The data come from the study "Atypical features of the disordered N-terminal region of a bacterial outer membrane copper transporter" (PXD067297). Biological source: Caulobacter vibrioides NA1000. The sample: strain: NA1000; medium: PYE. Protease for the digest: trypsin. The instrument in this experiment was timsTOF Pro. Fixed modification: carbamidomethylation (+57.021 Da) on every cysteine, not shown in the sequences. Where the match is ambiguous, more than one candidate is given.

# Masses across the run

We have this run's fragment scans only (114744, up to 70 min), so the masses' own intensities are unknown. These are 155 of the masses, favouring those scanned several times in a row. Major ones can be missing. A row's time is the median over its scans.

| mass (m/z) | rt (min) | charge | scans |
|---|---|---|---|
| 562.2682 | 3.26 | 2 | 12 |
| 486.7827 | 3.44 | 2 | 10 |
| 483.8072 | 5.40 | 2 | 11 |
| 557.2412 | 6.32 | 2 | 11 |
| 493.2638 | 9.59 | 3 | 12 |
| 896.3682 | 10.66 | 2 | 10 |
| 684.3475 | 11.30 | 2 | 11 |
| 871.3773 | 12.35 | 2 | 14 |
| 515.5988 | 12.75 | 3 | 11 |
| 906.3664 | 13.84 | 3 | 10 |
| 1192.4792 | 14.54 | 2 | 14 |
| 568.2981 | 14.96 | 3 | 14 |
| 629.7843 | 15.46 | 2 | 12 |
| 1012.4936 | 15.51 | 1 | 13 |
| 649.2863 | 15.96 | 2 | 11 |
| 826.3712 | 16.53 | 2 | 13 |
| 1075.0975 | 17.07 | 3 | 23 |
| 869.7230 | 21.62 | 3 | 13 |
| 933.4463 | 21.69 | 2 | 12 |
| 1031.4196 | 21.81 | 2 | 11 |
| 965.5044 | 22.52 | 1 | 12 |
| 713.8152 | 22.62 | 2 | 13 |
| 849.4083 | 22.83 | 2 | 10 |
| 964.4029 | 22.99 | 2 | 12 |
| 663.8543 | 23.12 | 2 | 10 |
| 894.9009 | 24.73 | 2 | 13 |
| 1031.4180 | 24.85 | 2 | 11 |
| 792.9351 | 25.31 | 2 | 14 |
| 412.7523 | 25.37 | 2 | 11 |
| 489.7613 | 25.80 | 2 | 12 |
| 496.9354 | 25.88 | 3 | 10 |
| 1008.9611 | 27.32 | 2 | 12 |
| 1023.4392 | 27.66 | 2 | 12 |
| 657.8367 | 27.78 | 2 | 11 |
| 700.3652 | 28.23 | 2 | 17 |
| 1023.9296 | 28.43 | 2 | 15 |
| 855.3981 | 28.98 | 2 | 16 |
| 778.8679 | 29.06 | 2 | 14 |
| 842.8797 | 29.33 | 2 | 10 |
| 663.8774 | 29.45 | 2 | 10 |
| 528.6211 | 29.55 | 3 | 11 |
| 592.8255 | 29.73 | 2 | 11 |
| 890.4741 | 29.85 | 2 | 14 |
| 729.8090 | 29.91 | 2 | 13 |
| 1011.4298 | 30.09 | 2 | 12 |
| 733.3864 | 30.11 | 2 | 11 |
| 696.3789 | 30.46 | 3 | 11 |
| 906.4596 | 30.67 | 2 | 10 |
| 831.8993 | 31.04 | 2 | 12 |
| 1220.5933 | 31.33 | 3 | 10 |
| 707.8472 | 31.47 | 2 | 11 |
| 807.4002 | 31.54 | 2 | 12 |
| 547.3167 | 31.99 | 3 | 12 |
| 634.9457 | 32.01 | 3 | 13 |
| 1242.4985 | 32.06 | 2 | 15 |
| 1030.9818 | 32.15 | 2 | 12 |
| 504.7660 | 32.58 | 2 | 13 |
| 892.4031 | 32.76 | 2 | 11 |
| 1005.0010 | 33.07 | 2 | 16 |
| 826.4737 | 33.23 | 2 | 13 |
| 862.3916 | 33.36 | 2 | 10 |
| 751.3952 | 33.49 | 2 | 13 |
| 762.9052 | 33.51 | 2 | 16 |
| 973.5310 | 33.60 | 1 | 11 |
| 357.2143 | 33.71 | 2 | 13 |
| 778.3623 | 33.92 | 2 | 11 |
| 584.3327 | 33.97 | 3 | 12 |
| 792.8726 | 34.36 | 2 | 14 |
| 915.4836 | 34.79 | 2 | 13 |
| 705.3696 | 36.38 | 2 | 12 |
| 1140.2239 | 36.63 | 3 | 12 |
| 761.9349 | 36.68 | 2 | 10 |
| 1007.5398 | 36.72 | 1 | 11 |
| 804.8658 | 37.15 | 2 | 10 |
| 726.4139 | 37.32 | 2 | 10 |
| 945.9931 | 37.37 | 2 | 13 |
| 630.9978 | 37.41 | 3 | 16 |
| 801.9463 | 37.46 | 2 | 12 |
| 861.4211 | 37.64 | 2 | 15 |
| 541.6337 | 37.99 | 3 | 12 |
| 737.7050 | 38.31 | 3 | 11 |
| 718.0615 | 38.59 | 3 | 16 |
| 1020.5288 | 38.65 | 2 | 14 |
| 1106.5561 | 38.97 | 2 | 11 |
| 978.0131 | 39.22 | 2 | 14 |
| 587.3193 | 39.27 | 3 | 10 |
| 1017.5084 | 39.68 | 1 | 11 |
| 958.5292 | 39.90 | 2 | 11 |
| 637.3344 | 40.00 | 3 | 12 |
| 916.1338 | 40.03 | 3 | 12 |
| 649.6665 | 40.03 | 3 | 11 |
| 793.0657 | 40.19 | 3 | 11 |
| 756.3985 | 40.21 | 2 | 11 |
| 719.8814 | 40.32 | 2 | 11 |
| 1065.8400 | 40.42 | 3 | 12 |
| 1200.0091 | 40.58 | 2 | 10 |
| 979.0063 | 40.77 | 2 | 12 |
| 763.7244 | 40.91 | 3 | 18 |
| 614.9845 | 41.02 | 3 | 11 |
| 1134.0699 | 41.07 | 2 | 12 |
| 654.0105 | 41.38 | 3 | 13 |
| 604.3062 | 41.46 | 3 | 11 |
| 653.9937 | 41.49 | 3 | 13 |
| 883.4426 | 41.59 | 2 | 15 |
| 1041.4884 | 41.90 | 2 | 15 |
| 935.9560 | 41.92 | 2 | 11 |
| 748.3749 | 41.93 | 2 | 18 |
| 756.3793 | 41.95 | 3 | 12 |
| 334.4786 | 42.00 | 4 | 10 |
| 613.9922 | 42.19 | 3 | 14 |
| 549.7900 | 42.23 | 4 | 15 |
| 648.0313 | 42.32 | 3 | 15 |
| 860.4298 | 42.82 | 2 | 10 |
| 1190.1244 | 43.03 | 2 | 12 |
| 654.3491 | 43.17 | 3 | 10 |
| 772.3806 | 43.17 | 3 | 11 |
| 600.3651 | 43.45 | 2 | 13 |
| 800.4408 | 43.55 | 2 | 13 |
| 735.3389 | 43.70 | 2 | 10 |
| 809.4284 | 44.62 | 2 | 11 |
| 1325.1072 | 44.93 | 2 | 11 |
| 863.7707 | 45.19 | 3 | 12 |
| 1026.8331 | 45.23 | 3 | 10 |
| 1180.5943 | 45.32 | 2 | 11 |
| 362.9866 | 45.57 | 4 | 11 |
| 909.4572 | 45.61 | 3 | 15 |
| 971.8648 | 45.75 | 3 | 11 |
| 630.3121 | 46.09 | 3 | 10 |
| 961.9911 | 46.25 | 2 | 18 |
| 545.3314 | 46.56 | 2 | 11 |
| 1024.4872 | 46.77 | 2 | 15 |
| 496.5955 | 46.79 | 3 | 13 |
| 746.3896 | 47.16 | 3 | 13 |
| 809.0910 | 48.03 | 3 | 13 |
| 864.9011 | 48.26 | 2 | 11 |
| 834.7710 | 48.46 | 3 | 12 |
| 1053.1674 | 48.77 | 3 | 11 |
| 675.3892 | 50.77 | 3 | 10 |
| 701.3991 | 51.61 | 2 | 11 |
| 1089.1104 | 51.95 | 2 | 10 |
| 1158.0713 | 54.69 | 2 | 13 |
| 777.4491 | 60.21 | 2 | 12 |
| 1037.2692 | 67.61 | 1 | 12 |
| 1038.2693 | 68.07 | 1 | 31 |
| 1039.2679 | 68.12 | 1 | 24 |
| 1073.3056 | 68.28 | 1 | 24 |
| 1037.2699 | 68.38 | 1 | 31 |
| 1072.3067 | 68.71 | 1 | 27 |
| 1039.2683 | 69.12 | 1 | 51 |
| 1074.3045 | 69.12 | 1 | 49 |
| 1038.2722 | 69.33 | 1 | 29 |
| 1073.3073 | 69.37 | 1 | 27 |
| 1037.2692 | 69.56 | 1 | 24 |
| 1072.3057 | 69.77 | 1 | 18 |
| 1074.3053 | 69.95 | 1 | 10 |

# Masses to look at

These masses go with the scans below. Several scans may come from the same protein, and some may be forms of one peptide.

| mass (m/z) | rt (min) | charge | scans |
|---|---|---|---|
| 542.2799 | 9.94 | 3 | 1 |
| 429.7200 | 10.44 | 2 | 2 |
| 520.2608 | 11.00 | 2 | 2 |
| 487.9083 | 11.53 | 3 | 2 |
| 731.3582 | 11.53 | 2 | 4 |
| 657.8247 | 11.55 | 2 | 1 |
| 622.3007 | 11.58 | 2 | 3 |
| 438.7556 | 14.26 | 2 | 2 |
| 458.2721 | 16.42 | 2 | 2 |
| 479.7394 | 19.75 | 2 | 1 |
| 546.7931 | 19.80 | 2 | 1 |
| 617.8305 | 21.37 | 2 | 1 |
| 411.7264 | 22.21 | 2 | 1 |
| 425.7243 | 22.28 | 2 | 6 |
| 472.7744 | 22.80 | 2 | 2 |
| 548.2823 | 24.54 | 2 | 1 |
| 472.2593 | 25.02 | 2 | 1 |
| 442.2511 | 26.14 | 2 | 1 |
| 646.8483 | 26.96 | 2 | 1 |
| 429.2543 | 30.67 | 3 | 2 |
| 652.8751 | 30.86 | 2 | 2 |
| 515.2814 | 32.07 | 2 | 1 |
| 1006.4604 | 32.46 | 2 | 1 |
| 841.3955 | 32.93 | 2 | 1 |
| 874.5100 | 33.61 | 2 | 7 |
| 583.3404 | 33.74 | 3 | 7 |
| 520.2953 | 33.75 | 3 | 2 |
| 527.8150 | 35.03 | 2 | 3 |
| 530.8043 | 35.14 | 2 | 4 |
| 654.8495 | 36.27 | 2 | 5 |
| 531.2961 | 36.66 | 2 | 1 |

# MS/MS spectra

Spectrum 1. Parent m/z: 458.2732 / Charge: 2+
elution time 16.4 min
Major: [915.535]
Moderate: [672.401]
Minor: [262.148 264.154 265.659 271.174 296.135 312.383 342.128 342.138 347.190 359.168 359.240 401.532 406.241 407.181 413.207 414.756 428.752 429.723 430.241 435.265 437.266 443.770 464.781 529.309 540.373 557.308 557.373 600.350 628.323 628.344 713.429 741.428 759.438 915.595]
Ranking:
1. SRDVVALR | 0.99
Fragment ions: 359.240: y3+ | 557.373: y5+ | 672.401: y6+ | 414.756: y7++ | 359.168: b3+ | 557.308: b5+ | 628.344: b6+ | 741.428: b7+ | 271.174: y2-NH3+ | 406.241: y7-NH3++ | 342.138: b3-NH3+ | 529.309: a5+ | 600.350: a6+ | 713.429: a7+ | 915.535: p+

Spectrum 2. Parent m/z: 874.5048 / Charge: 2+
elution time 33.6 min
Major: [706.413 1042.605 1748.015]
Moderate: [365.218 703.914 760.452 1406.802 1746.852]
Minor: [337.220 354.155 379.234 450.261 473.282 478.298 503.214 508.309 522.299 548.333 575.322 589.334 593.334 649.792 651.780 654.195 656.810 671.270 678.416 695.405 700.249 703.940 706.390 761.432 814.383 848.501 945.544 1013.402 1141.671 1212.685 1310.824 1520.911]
Ranking:
1. IDLPPAVPPPPNAPKPK | 0.90
Fragment ions: 848.501: y8+ | 945.544: y9+ | 473.282: y9++ | 1042.605: y10+ | 1141.671: y11+ | 1406.802: y14+ | 703.914: y14++ | 760.452: y15++ | 706.413: b7+ | 695.405: y14-NH3++ | 589.334: b6-H2O+ | 678.416: a7+ | 1748.015: p+ | 365.218: internal-PPAV | 379.234: internal-LPPA

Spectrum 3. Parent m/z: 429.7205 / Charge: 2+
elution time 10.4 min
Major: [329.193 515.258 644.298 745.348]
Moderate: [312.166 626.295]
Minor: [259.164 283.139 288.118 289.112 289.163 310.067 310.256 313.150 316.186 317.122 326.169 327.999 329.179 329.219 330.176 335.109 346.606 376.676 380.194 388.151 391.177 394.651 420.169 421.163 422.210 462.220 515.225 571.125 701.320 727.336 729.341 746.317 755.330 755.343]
Ranking:
1. LTEGEPGR | 0.99
Fragment ions: 329.193: y3+ | 515.258: y5+ | 644.298: y6+ | 745.348: y7+ | 312.166: y3-NH3+ | 626.295: y6-H2O+ | 727.336: y7-H2O+ | 326.169: b3-H2O+ | 316.186: a3+ | 288.118: internal-TEG

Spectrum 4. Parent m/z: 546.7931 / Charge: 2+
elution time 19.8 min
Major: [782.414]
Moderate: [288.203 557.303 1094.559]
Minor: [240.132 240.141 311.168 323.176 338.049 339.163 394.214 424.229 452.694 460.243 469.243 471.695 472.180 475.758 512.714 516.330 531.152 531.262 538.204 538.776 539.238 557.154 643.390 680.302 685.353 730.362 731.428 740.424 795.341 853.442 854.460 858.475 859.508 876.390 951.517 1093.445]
Ranking:
1. AAPAPGAPGDLR | 0.99
Fragment ions: 288.203: y2+ | 460.243: y4+ | 557.303: y5+ | 685.353: y7+ | 782.414: y8+ | 853.442: y9+ | 475.758: y10++ | 240.132: b3+ | 311.168: b4+

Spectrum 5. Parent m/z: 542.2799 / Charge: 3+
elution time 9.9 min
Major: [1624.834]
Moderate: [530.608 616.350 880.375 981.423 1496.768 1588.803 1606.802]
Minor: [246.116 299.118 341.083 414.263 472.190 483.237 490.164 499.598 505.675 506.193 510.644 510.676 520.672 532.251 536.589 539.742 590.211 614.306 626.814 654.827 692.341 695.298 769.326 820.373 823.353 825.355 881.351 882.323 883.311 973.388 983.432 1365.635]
Ranking:
1. QLNGGRPGGGDEGVRR | 0.60
Fragment ions: 616.350: y5+ | 692.341: y14++ | 1496.768: y15+ | 499.598: y15+++ | 626.814: y13-NH3++ | 1624.834: p+

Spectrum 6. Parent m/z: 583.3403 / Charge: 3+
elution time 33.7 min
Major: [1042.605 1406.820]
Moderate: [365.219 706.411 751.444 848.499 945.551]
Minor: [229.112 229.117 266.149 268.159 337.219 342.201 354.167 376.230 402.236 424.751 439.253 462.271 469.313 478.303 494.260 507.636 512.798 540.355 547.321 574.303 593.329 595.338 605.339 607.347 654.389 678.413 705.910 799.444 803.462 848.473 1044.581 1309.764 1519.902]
Same neutral mass as scan 2, at another charge and at about the same time. The peaks in common include scan 2's b7+, y8+, y9+, y10+ and y14+.
Ranking:
1. IDLPPAVPPPPNAPKPK | 0.99
Fragment ions: 469.313: y4+ | 540.355: y5+ | 654.389: y6+ | 751.444: y7+ | 376.230: y7++ | 848.499: y8+ | 424.751: y8++ | 945.551: y9+ | 1042.605: y10+ | 1309.764: y13+ | 1406.820: y14+ | 1519.902: y15+ | 229.117: b2+ | 342.201: b3+ | 439.253: b4+ | 607.347: b6+ | 706.411: b7+ | 803.462: b8+ | 678.413: a7+ | 266.149: internal-PPA | 365.219: internal-PPAV | 462.271: internal-PPAVP | 605.339: internal-PPNAPK

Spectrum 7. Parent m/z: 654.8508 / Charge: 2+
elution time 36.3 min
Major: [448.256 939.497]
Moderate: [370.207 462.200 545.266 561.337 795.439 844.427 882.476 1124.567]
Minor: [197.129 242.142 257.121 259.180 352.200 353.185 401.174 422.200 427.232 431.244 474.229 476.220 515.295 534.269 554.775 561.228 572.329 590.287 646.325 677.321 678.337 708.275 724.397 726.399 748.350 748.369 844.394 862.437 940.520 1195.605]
Ranking:
1. LAGQGSAYLPFGK | 0.99
Fragment ions: 448.256: y4+ | 561.337: y5+ | 724.397: y6+ | 795.439: y7+ | 882.476: y8+ | 939.497: y9+ | 534.269: y10++ | 1124.567: y11+ | 1195.605: y12+ | 370.207: b4+ | 427.232: b5+ | 748.369: b8+ | 352.200: b4-H2O+ | 353.185: b4-NH3+ | 844.427: b9-NH3+ | 646.325: p-NH3++ | 257.121: internal-AGQ

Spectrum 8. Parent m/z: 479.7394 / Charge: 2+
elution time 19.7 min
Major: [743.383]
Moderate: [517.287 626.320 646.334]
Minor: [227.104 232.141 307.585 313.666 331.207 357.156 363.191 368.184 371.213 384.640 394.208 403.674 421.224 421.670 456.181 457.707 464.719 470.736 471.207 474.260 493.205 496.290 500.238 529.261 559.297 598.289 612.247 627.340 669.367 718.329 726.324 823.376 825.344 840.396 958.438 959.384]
Ranking:
1. TNPEWVGR | 0.99
Fragment ions: 232.141: y2+ | 331.207: y3+ | 517.287: y4+ | 646.334: y5+ | 743.383: y6+ | 363.191: y6-H2O++ | 840.396: y7-NH3+ | 470.736: p-H2O++ | 227.104: internal-PE

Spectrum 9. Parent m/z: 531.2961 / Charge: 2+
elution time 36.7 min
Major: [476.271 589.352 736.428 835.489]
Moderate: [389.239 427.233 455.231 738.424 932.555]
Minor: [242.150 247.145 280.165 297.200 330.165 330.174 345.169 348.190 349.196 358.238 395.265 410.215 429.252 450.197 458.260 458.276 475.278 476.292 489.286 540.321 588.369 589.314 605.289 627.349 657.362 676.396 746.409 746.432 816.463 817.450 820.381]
Ranking:
1. EPVFISIQ[Deamidated]K | 0.98
Fragment ions: 389.239: y3+ | 476.271: y4+ | 589.352: y5+ | 736.428: y6+ | 835.489: y7+ | 932.555: y8+ | 458.260: y4-H2O+ | 455.231: b4-H2O+ | 247.145: internal-VF | 330.165: internal-SIQ[Deamidated] | 348.190: internal-FIS

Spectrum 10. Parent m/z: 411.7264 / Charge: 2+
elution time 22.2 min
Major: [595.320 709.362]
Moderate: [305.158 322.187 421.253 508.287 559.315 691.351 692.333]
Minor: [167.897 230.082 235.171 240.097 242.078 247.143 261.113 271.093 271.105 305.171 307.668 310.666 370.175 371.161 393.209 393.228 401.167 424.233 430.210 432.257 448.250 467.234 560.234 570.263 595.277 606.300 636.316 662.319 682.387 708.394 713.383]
Ranking:
1. LNSSVFR | 0.99
Fragment ions: 322.187: y2+ | 421.253: y3+ | 508.287: y4+ | 595.320: y5+ | 709.362: y6+ | 305.158: y2-NH3+ | 691.351: y6-H2O+ | 692.333: y6-NH3+ | 247.143: internal-VF

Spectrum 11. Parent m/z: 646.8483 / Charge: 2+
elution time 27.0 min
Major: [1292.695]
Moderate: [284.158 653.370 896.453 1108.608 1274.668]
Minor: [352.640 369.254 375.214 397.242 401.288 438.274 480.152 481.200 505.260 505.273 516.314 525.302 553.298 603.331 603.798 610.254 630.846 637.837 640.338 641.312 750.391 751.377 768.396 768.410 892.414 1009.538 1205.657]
Ranking:
1. SPVLQDHDLIR | 0.99
Fragment ions: 401.288: y3+ | 516.314: y4+ | 653.370: y5+ | 768.396: y6+ | 896.453: y7+ | 1009.538: y8+ | 505.273: y8++ | 1108.608: y9+ | 1205.657: y10+ | 603.331: y10++ | 284.158: b3+ | 397.242: b4+ | 525.302: b5+ | 892.414: b8+ | 750.391: y6-H2O+ | 751.377: y6-NH3+ | 637.837: p-H2O++ | 1292.695: p+ | 481.200: internal-DHDL | 553.298: internal-PVLQD

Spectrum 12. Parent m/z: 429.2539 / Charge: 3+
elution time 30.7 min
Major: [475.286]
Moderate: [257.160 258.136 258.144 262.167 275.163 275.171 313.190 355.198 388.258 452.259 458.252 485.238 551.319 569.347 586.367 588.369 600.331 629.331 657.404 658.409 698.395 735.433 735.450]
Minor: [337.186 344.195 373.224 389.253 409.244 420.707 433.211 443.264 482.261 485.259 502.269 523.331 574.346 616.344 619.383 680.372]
Ranking:
1. PKEPVFISIQK | 0.99
Fragment ions: 275.171: y2+ | 388.258: y3+ | 475.286: y4+ | 588.369: y5+ | 735.433: y6+ | 355.198: b3+ | 452.259: b4+ | 551.319: b5+ | 698.395: b6+ | 257.160: y2-H2O+ | 258.144: y2-NH3+ | 458.252: y4-NH3+ | 409.244: y7-NH3++ | 337.186: b3-H2O+ | 680.372: b6-H2O+ | 344.195: internal-PVF

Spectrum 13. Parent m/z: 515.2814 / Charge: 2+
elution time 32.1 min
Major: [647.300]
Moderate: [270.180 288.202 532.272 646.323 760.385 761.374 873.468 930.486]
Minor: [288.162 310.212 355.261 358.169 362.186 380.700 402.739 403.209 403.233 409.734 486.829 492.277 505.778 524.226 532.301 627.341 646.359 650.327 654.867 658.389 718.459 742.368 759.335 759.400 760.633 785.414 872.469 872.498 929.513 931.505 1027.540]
Ranking:
1. VGLIN[Deamidated]EDIR | 0.99
Fragment ions: 288.202: y2+ | 403.233: y3+ | 532.272: y4+ | 647.300: y5+ | 760.385: y6+ | 380.700: y6++ | 873.468: y7+ | 930.486: y8+ | 270.180: b3+ | 627.341: b6+ | 742.368: b7+

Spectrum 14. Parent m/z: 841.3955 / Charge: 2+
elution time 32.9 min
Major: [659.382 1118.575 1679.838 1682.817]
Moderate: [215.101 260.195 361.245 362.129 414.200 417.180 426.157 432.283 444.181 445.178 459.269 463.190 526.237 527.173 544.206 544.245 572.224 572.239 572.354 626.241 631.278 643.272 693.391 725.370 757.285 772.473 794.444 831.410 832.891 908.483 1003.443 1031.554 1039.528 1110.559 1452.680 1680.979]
Ranking:
1. VDNDQAMNTFNATLK | 0.99
Fragment ions: 260.195: y2+ | 361.245: y3+ | 432.283: y4+ | 693.391: y6+ | 794.444: y7+ | 908.483: y8+ | 1039.528: y9+ | 1110.559: y10+ | 215.101: b2+ | 444.181: b4+ | 572.224: b5+ | 643.272: b6+ | 426.157: b4-H2O+ | 626.241: b6-NH3+ | 757.285: b7-NH3+ | 832.891: p-NH3++

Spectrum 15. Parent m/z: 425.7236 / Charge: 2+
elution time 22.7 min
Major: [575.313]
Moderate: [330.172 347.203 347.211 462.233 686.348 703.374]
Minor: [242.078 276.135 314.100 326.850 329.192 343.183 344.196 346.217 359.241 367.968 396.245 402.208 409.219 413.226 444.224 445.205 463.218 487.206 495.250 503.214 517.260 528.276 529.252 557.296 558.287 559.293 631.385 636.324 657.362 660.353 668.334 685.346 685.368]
Ranking:
1. FQLDTAR | 0.99
Fragment ions: 347.203: y3+ | 462.233: y4+ | 575.313: y5+ | 703.374: y6+ | 276.135: b2+ | 329.192: y3-H2O+ | 330.172: y3-NH3+ | 444.224: y4-H2O+ | 445.205: y4-NH3+ | 557.296: y5-H2O+ | 558.287: y5-NH3+ | 685.368: y6-H2O+ | 686.348: y6-NH3+ | 343.183: y6-H2O++

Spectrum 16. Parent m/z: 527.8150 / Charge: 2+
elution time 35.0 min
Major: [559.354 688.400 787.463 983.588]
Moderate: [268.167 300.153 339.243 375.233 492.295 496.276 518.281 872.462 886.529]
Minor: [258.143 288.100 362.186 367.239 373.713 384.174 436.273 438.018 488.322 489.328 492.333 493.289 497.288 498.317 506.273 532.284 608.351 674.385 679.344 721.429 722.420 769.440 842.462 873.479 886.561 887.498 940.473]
Ranking:
1. APVVEAIISR | 0.99
Fragment ions: 375.233: y3+ | 488.322: y4+ | 559.354: y5+ | 688.400: y6+ | 787.463: y7+ | 886.529: y8+ | 983.588: y9+ | 492.295: y9++ | 268.167: b3+ | 367.239: b4+ | 496.276: b5+ | 300.153: internal-VEA

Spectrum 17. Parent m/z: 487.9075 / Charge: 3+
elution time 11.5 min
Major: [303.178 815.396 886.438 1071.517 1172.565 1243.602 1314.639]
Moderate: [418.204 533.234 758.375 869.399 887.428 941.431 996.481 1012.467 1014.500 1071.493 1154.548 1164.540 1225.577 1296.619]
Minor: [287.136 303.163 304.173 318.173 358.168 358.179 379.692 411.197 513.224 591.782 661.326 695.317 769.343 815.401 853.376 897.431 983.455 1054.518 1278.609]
Ranking:
1. FAATGQAGPKDDQR | 0.99
Fragment ions: 303.178: y2+ | 418.204: y3+ | 533.234: y4+ | 661.326: y5+ | 758.375: y6+ | 379.692: y6++ | 815.401: y7+ | 886.438: y8+ | 1014.500: y9+ | 1071.517: y10+ | 1172.565: y11+ | 1243.602: y12+ | 1314.639: y13+ | 996.481: y9-H2O+ | 1154.548: y11-H2O+ | 1296.619: y13-H2O+ | 287.136: internal-TGQ

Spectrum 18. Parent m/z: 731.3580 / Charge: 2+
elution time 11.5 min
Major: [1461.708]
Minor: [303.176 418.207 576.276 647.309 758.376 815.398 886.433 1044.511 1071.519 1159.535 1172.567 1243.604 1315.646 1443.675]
The same neutral mass as scan 17, in a different charge state and at about the same time. Shared peaks include scan 17's y2+, y3+, y6+, y7+, y8+, y10+, y11+ and y12+.
Ranking:
1. FAATGQAGPKDDQR | 0.99
Fragment ions: 303.176: y2+ | 418.207: y3+ | 758.376: y6+ | 815.398: y7+ | 886.433: y8+ | 1071.519: y10+ | 1172.567: y11+ | 1243.604: y12+ | 576.276: b6+ | 647.309: b7+ | 1044.511: b11+ | 1159.535: b12+ | 1461.708: p+

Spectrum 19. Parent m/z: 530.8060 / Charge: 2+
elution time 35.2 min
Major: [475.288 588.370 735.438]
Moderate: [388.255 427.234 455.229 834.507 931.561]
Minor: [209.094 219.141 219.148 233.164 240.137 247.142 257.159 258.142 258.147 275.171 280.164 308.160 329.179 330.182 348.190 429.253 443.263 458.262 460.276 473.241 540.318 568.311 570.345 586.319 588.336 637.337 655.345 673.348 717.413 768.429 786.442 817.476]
Compared with scan 9, the neutral mass is about 0.98 Da lighter. Shifted by that mass: that scan's y3+ to 388.255, y4+ to 475.288, y5+ to 588.370, y6+ to 735.438, y7+ to 834.507.
Ranking:
1. EPVFISIQK | 0.99
Fragment ions: 275.171: y2+ | 388.255: y3+ | 475.288: y4+ | 588.370: y5+ | 735.438: y6+ | 834.507: y7+ | 931.561: y8+ | 473.241: b4+ | 586.319: b5+ | 673.348: b6+ | 786.442: b7+ | 257.159: y2-H2O+ | 258.142: y2-NH3+ | 458.262: y4-NH3+ | 817.476: y7-NH3+ | 209.094: b2-H2O+ | 308.160: b3-H2O+ | 455.229: b4-H2O+ | 568.311: b5-H2O+ | 655.345: b6-H2O+ | 768.429: b7-H2O+ | 219.148: internal-VF-CO | 247.142: internal-VF | 329.179: internal-SIQ | 330.182: internal-FIS-H2O | 348.190: internal-FIS

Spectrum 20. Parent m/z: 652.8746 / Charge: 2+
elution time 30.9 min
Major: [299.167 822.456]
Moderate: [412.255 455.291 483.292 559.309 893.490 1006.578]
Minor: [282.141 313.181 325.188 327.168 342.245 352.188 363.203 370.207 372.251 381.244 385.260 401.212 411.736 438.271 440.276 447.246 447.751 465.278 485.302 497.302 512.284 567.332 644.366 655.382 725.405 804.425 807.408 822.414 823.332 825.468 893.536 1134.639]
Ranking:
1. GIQLAPASALAHR | 0.99
Fragment ions: 567.332: y5+ | 725.405: y7+ | 363.203: y7++ | 822.456: y8+ | 411.736: y8++ | 893.490: y9+ | 447.246: y9++ | 1006.578: y10+ | 1134.639: y11+ | 299.167: b3+ | 412.255: b4+ | 483.292: b5+ | 559.309: y11-NH3++ | 282.141: b3-NH3+ | 465.278: b5-H2O+ | 644.366: p-NH3++ | 327.168: internal-APAS

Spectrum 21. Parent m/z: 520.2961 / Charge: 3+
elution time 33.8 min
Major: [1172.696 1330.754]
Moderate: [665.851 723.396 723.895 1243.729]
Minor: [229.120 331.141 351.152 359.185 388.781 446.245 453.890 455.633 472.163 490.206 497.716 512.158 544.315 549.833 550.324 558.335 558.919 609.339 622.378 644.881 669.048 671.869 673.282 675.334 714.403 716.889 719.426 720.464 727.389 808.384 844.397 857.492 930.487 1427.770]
Ranking:
1. LDSAGQLRPGYLLR | 0.90
Fragment ions: 558.335: y9++ | 1172.696: y10+ | 1243.729: y11+ | 622.378: y11++ | 1330.754: y12+ | 723.396: y13++ | 229.120: b2+ | 857.492: y7-NH3+ | 549.833: y9-NH3++ | 1427.770: y13-H2O+ | 714.403: y13-H2O++ | 544.315: internal-PGYLL

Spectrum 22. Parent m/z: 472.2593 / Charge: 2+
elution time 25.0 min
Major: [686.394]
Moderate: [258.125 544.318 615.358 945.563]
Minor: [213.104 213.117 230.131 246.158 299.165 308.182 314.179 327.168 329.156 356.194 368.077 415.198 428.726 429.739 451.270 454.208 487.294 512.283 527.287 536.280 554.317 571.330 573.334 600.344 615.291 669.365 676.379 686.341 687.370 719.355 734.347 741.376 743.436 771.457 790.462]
Ranking:
1. AWAAGLQAR | 0.99
Fragment ions: 246.158: y2+ | 487.294: y4+ | 544.318: y5+ | 615.358: y6+ | 308.182: y6++ | 686.394: y7+ | 258.125: b2+ | 329.156: b3+ | 527.287: y5-NH3+ | 669.365: y7-NH3+ | 230.131: a2+

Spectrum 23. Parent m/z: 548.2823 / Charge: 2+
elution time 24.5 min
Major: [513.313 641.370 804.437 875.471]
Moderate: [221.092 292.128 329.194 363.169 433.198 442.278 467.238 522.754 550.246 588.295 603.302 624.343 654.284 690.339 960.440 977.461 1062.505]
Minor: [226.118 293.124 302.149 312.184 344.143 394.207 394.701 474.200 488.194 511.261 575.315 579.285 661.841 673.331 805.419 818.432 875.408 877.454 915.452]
Ranking:
1. GYAYQAIGPR | 0.99
Fragment ions: 329.194: y3+ | 442.278: y4+ | 513.313: y5+ | 641.370: y6+ | 804.437: y7+ | 875.471: y8+ | 221.092: b2+ | 292.128: b3+ | 654.284: b6+ | 624.343: y6-NH3+ | 394.207: y7-NH3++ | 511.261: y9-NH3++

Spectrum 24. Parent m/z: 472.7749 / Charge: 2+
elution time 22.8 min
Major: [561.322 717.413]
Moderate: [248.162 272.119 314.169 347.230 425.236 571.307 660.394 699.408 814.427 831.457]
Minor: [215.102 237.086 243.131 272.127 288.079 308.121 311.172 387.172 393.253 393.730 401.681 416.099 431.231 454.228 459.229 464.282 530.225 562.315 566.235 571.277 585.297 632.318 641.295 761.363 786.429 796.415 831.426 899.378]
Ranking:
1. LNGVDVVTK | 0.99
Fragment ions: 248.162: y2+ | 347.230: y3+ | 561.322: y5+ | 660.394: y6+ | 717.413: y7+ | 831.457: y8+ | 699.408: y7-H2O+ | 814.427: y8-NH3+ | 215.102: internal-VD | 272.127: internal-GVD | 314.169: internal-VDV

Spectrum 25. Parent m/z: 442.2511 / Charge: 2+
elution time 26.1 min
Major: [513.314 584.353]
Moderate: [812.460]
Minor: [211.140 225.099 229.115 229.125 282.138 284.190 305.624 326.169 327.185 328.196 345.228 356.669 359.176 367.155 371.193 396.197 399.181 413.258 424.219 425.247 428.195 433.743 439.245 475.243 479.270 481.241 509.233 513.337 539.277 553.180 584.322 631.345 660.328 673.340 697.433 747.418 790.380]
Ranking:
1. ADIAAPLGR | 0.95
Fragment ions: 345.228: y3+ | 513.314: y5+ | 584.353: y6+ | 697.433: y7+ | 812.460: y8+ | 371.193: b4+ | 539.277: b6+ | 328.196: y3-NH3+ | 425.247: y4-NH3+ | 424.219: b5-H2O+ | 433.743: p-NH3++

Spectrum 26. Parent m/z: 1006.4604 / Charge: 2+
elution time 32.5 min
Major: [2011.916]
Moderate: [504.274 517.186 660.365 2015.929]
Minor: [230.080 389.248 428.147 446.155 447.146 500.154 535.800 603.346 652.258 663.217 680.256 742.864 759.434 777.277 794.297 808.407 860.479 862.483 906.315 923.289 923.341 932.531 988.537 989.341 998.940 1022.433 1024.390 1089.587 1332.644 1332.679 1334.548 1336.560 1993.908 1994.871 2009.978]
Ranking:
1. NDTDAYNETGATVGVDLTR | 0.99
Fragment ions: 389.248: y3+ | 504.274: y4+ | 603.346: y5+ | 660.365: y6+ | 759.434: y7+ | 860.479: y8+ | 988.537: y10+ | 1089.587: y11+ | 1332.679: y13+ | 230.080: b2+ | 446.155: b4+ | 517.186: b5+ | 680.256: b6+ | 794.297: b7+ | 923.341: b8+ | 1024.390: b9+ | 428.147: b4-H2O+ | 500.154: b5-NH3+ | 663.217: b6-NH3+ | 777.277: b7-NH3+ | 906.315: b8-NH3+ | 1334.548: b13-H2O+ | 652.258: a6+ | 2011.916: p+

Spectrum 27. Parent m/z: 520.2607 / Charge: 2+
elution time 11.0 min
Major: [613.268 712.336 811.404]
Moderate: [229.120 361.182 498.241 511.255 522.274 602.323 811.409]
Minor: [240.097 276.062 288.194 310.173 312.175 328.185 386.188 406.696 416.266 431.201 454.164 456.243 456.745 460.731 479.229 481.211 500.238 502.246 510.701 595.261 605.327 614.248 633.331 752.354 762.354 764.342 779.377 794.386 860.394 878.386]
Ranking:
1. EVVVDHADR | 0.99
Fragment ions: 361.182: y3+ | 498.241: y4+ | 613.268: y5+ | 712.336: y6+ | 811.404: y7+ | 229.120: b2+ | 328.185: b3+ | 481.211: y4-NH3+ | 595.261: y5-H2O+ | 310.173: b3-H2O+ | 511.255: p-H2O++

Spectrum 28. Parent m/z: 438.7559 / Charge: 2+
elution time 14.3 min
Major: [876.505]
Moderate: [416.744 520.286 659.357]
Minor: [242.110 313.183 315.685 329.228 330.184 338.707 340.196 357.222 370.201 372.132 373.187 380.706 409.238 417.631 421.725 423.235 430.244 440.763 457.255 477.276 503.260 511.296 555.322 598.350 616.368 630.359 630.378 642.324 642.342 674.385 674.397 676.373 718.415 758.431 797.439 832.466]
Ranking:
1. TVRPTFR | 0.90
Fragment ions: 423.235: y3+ | 520.286: y4+ | 357.222: b3+ | 555.322: b5+ | 503.260: y4-NH3+ | 659.357: y5-NH3+ | 330.184: y5-NH3++ | 758.431: y6-NH3+ | 340.196: b3-NH3+ | 329.228: a3+ | 430.244: p-NH3++ | 876.505: p+

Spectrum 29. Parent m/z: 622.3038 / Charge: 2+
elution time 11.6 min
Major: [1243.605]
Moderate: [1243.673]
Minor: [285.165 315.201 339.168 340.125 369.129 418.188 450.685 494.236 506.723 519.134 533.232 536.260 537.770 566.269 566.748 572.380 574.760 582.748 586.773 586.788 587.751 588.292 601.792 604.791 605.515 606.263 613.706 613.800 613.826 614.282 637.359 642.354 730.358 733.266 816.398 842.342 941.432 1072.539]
Ranking:
1. ATGQAGPKDDQR | 0.65
Fragment ions: 533.232: y4+ | 536.260: y10++ | 586.788: y11++ | 941.432: b10+ | 285.165: y2-H2O+ | 613.800: p-NH3++ | 1243.605: p+

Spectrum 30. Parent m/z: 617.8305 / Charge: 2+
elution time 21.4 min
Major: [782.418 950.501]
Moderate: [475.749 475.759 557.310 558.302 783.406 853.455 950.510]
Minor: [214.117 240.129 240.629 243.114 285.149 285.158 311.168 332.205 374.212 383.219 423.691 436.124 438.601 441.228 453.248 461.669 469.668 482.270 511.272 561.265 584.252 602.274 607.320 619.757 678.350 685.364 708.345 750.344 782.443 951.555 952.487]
Relative to scan 4, the neutral mass is about 142.07 Da heavier. Recurring here: that scan's y5+, y7+, y8+, y9+ and y10++. Shifted by that mass: scan 4's b4+ to 453.248 (b6+ here).
Ranking:
1. AAAAPAPGAPGDLR | 0.99
Fragment ions: 557.310: y5+ | 685.364: y7+ | 782.418: y8+ | 853.455: y9+ | 950.510: y10+ | 475.759: y10++ | 511.272: y11++ | 214.117: b3+ | 285.158: b4+ | 453.248: b6+ | 607.320: b8+ | 678.350: b9+

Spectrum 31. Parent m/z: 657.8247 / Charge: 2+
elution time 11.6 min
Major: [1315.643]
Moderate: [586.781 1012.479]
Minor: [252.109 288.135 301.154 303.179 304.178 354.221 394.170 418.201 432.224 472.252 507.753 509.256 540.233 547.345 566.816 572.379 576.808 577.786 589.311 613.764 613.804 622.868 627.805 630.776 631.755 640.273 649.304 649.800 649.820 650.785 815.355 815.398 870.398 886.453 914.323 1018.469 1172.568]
Relative to scan 17, the neutral mass is about 147.07 Da lighter. Recurring here: scan 17's y2+, y3+, y7+, y8+ and y11+.
Ranking:
1. AATGQAGPKDDQR | 0.99
Fragment ions: 303.179: y2+ | 418.201: y3+ | 815.398: y7+ | 886.453: y8+ | 507.753: y9++ | 1172.568: y11+ | 586.781: y11++ | 301.154: b4+ | 1012.479: b11+ | 577.786: y11-H2O++ | 613.804: y12-NH3++ | 540.233: b7-NH3+ | 649.304: p-NH3++ | 649.800: p-NH3++ M+1

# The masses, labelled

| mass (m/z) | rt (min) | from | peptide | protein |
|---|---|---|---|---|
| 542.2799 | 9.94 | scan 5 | QLNGGRPGGGDEGVRR (uncertain) | spmY, if the peptide is right |
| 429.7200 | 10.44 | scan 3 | LTEGEPGR | Translocation and assembly module subunit TamA (A0A0H3C7Z3) |
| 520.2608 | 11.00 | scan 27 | EVVVDHADR | Translocation and assembly module subunit TamA (A0A0H3C7Z3) |
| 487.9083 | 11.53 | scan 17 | FAATGQAGPKDDQR | ExbD-family protein (A0A0H3C4A4) |
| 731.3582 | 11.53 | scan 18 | FAATGQAGPKDDQR | ExbD-family protein (A0A0H3C4A4) |
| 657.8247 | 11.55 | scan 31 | AATGQAGPKDDQR | ExbD-family protein (A0A0H3C4A4) |
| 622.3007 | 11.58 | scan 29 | ATGQAGPKDDQR (uncertain) | ExbD-family protein (A0A0H3C4A4), if the peptide is right |
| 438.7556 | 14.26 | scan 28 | TVRPTFR | Translocation and assembly module subunit TamA (A0A0H3C7Z3) |
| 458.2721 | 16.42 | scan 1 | SRDVVALR | spmY |
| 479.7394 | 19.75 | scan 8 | TNPEWVGR | Translocation and assembly module subunit TamA (A0A0H3C7Z3) |
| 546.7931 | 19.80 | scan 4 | AAPAPGAPGDLR | cpaM |
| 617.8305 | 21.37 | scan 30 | AAAAPAPGAPGDLR | cpaM |
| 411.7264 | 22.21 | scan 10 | LNSSVFR | Translocation and assembly module subunit TamA (A0A0H3C7Z3) |
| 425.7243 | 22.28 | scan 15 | FQLDTAR | spmY |
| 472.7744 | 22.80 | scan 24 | LNGVDVVTK | Translocation and assembly module subunit TamA (A0A0H3C7Z3) |
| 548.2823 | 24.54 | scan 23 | GYAYQAIGPR | Translocation and assembly module subunit TamA (A0A0H3C7Z3) |
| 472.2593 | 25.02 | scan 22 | AWAAGLQAR | cpaM |
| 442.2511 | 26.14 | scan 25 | ADIAAPLGR | Translocation and assembly module subunit TamA (A0A0H3C7Z3) |
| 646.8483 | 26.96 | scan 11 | SPVLQDHDLIR | spmY |
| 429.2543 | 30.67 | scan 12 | PKEPVFISIQK | ExbD-family protein (A0A0H3C4A4) |
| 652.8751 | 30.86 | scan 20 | GIQLAPASALAHR | cpaM |
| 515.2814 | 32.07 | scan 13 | VGLIN[Deamidated]EDIR | ExbD-family protein (A0A0H3C4A4) |
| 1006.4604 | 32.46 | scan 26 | NDTDAYNETGATVGVDLTR | Translocation and assembly module subunit TamA (A0A0H3C7Z3) |
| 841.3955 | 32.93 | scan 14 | VDNDQAMNTFNATLK | cpaM |
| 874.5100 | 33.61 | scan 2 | IDLPPAVPPPPNAPKPK | ExbD-family protein (A0A0H3C4A4) |
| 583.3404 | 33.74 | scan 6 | IDLPPAVPPPPNAPKPK | ExbD-family protein (A0A0H3C4A4) |
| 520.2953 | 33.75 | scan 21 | LDSAGQLRPGYLLR | spmY |
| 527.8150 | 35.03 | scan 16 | APVVEAIISR | spmY |
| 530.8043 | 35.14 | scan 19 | EPVFISIQK | ExbD-family protein (A0A0H3C4A4) |
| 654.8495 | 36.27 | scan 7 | LAGQGSAYLPFGK | Translocation and assembly module subunit TamA (A0A0H3C7Z3) |
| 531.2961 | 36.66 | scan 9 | EPVFISIQ[Deamidated]K | ExbD-family protein (A0A0H3C4A4) |

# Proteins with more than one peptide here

- Scans 1, 11, 15, 16 and 21: 5 peptides of Cell development regulator SpmY (spmY, A0A0H3C7R4). These scans cover residues 93-103, 124-133, 162-169, 202-208 and 249-262 of its 361 residues. Scan 5 may belong here too.
- Scans 2, 6, 9, 12, 13, 17, 18, 19 and 31: 6 peptides of ExbD-family protein (CCNA_00324, A0A0H3C4A4). These scans cover residues 53-78, 102-115 and 144-152 of its 152 residues. Scan 29 may belong here too.
- Scans 3, 7, 8, 10, 23, 24, 25, 26, 27 and 28: 10 peptides of Translocation and assembly module subunit TamA (CCNA_01675, A0A0H3C7Z3). These scans cover residues 134-141, 170-185, 194-202, 205-212, 334-359, 441-453, 492-501 and 569-577 of its 594 residues.
- Scans 4, 14, 20, 22 and 30: 5 peptides of Polysaccharide deacetylase cpaM (cpaM, A0A0H3CCI5). These scans cover residues 12-25, 289-303 and 373-394 of its 394 residues.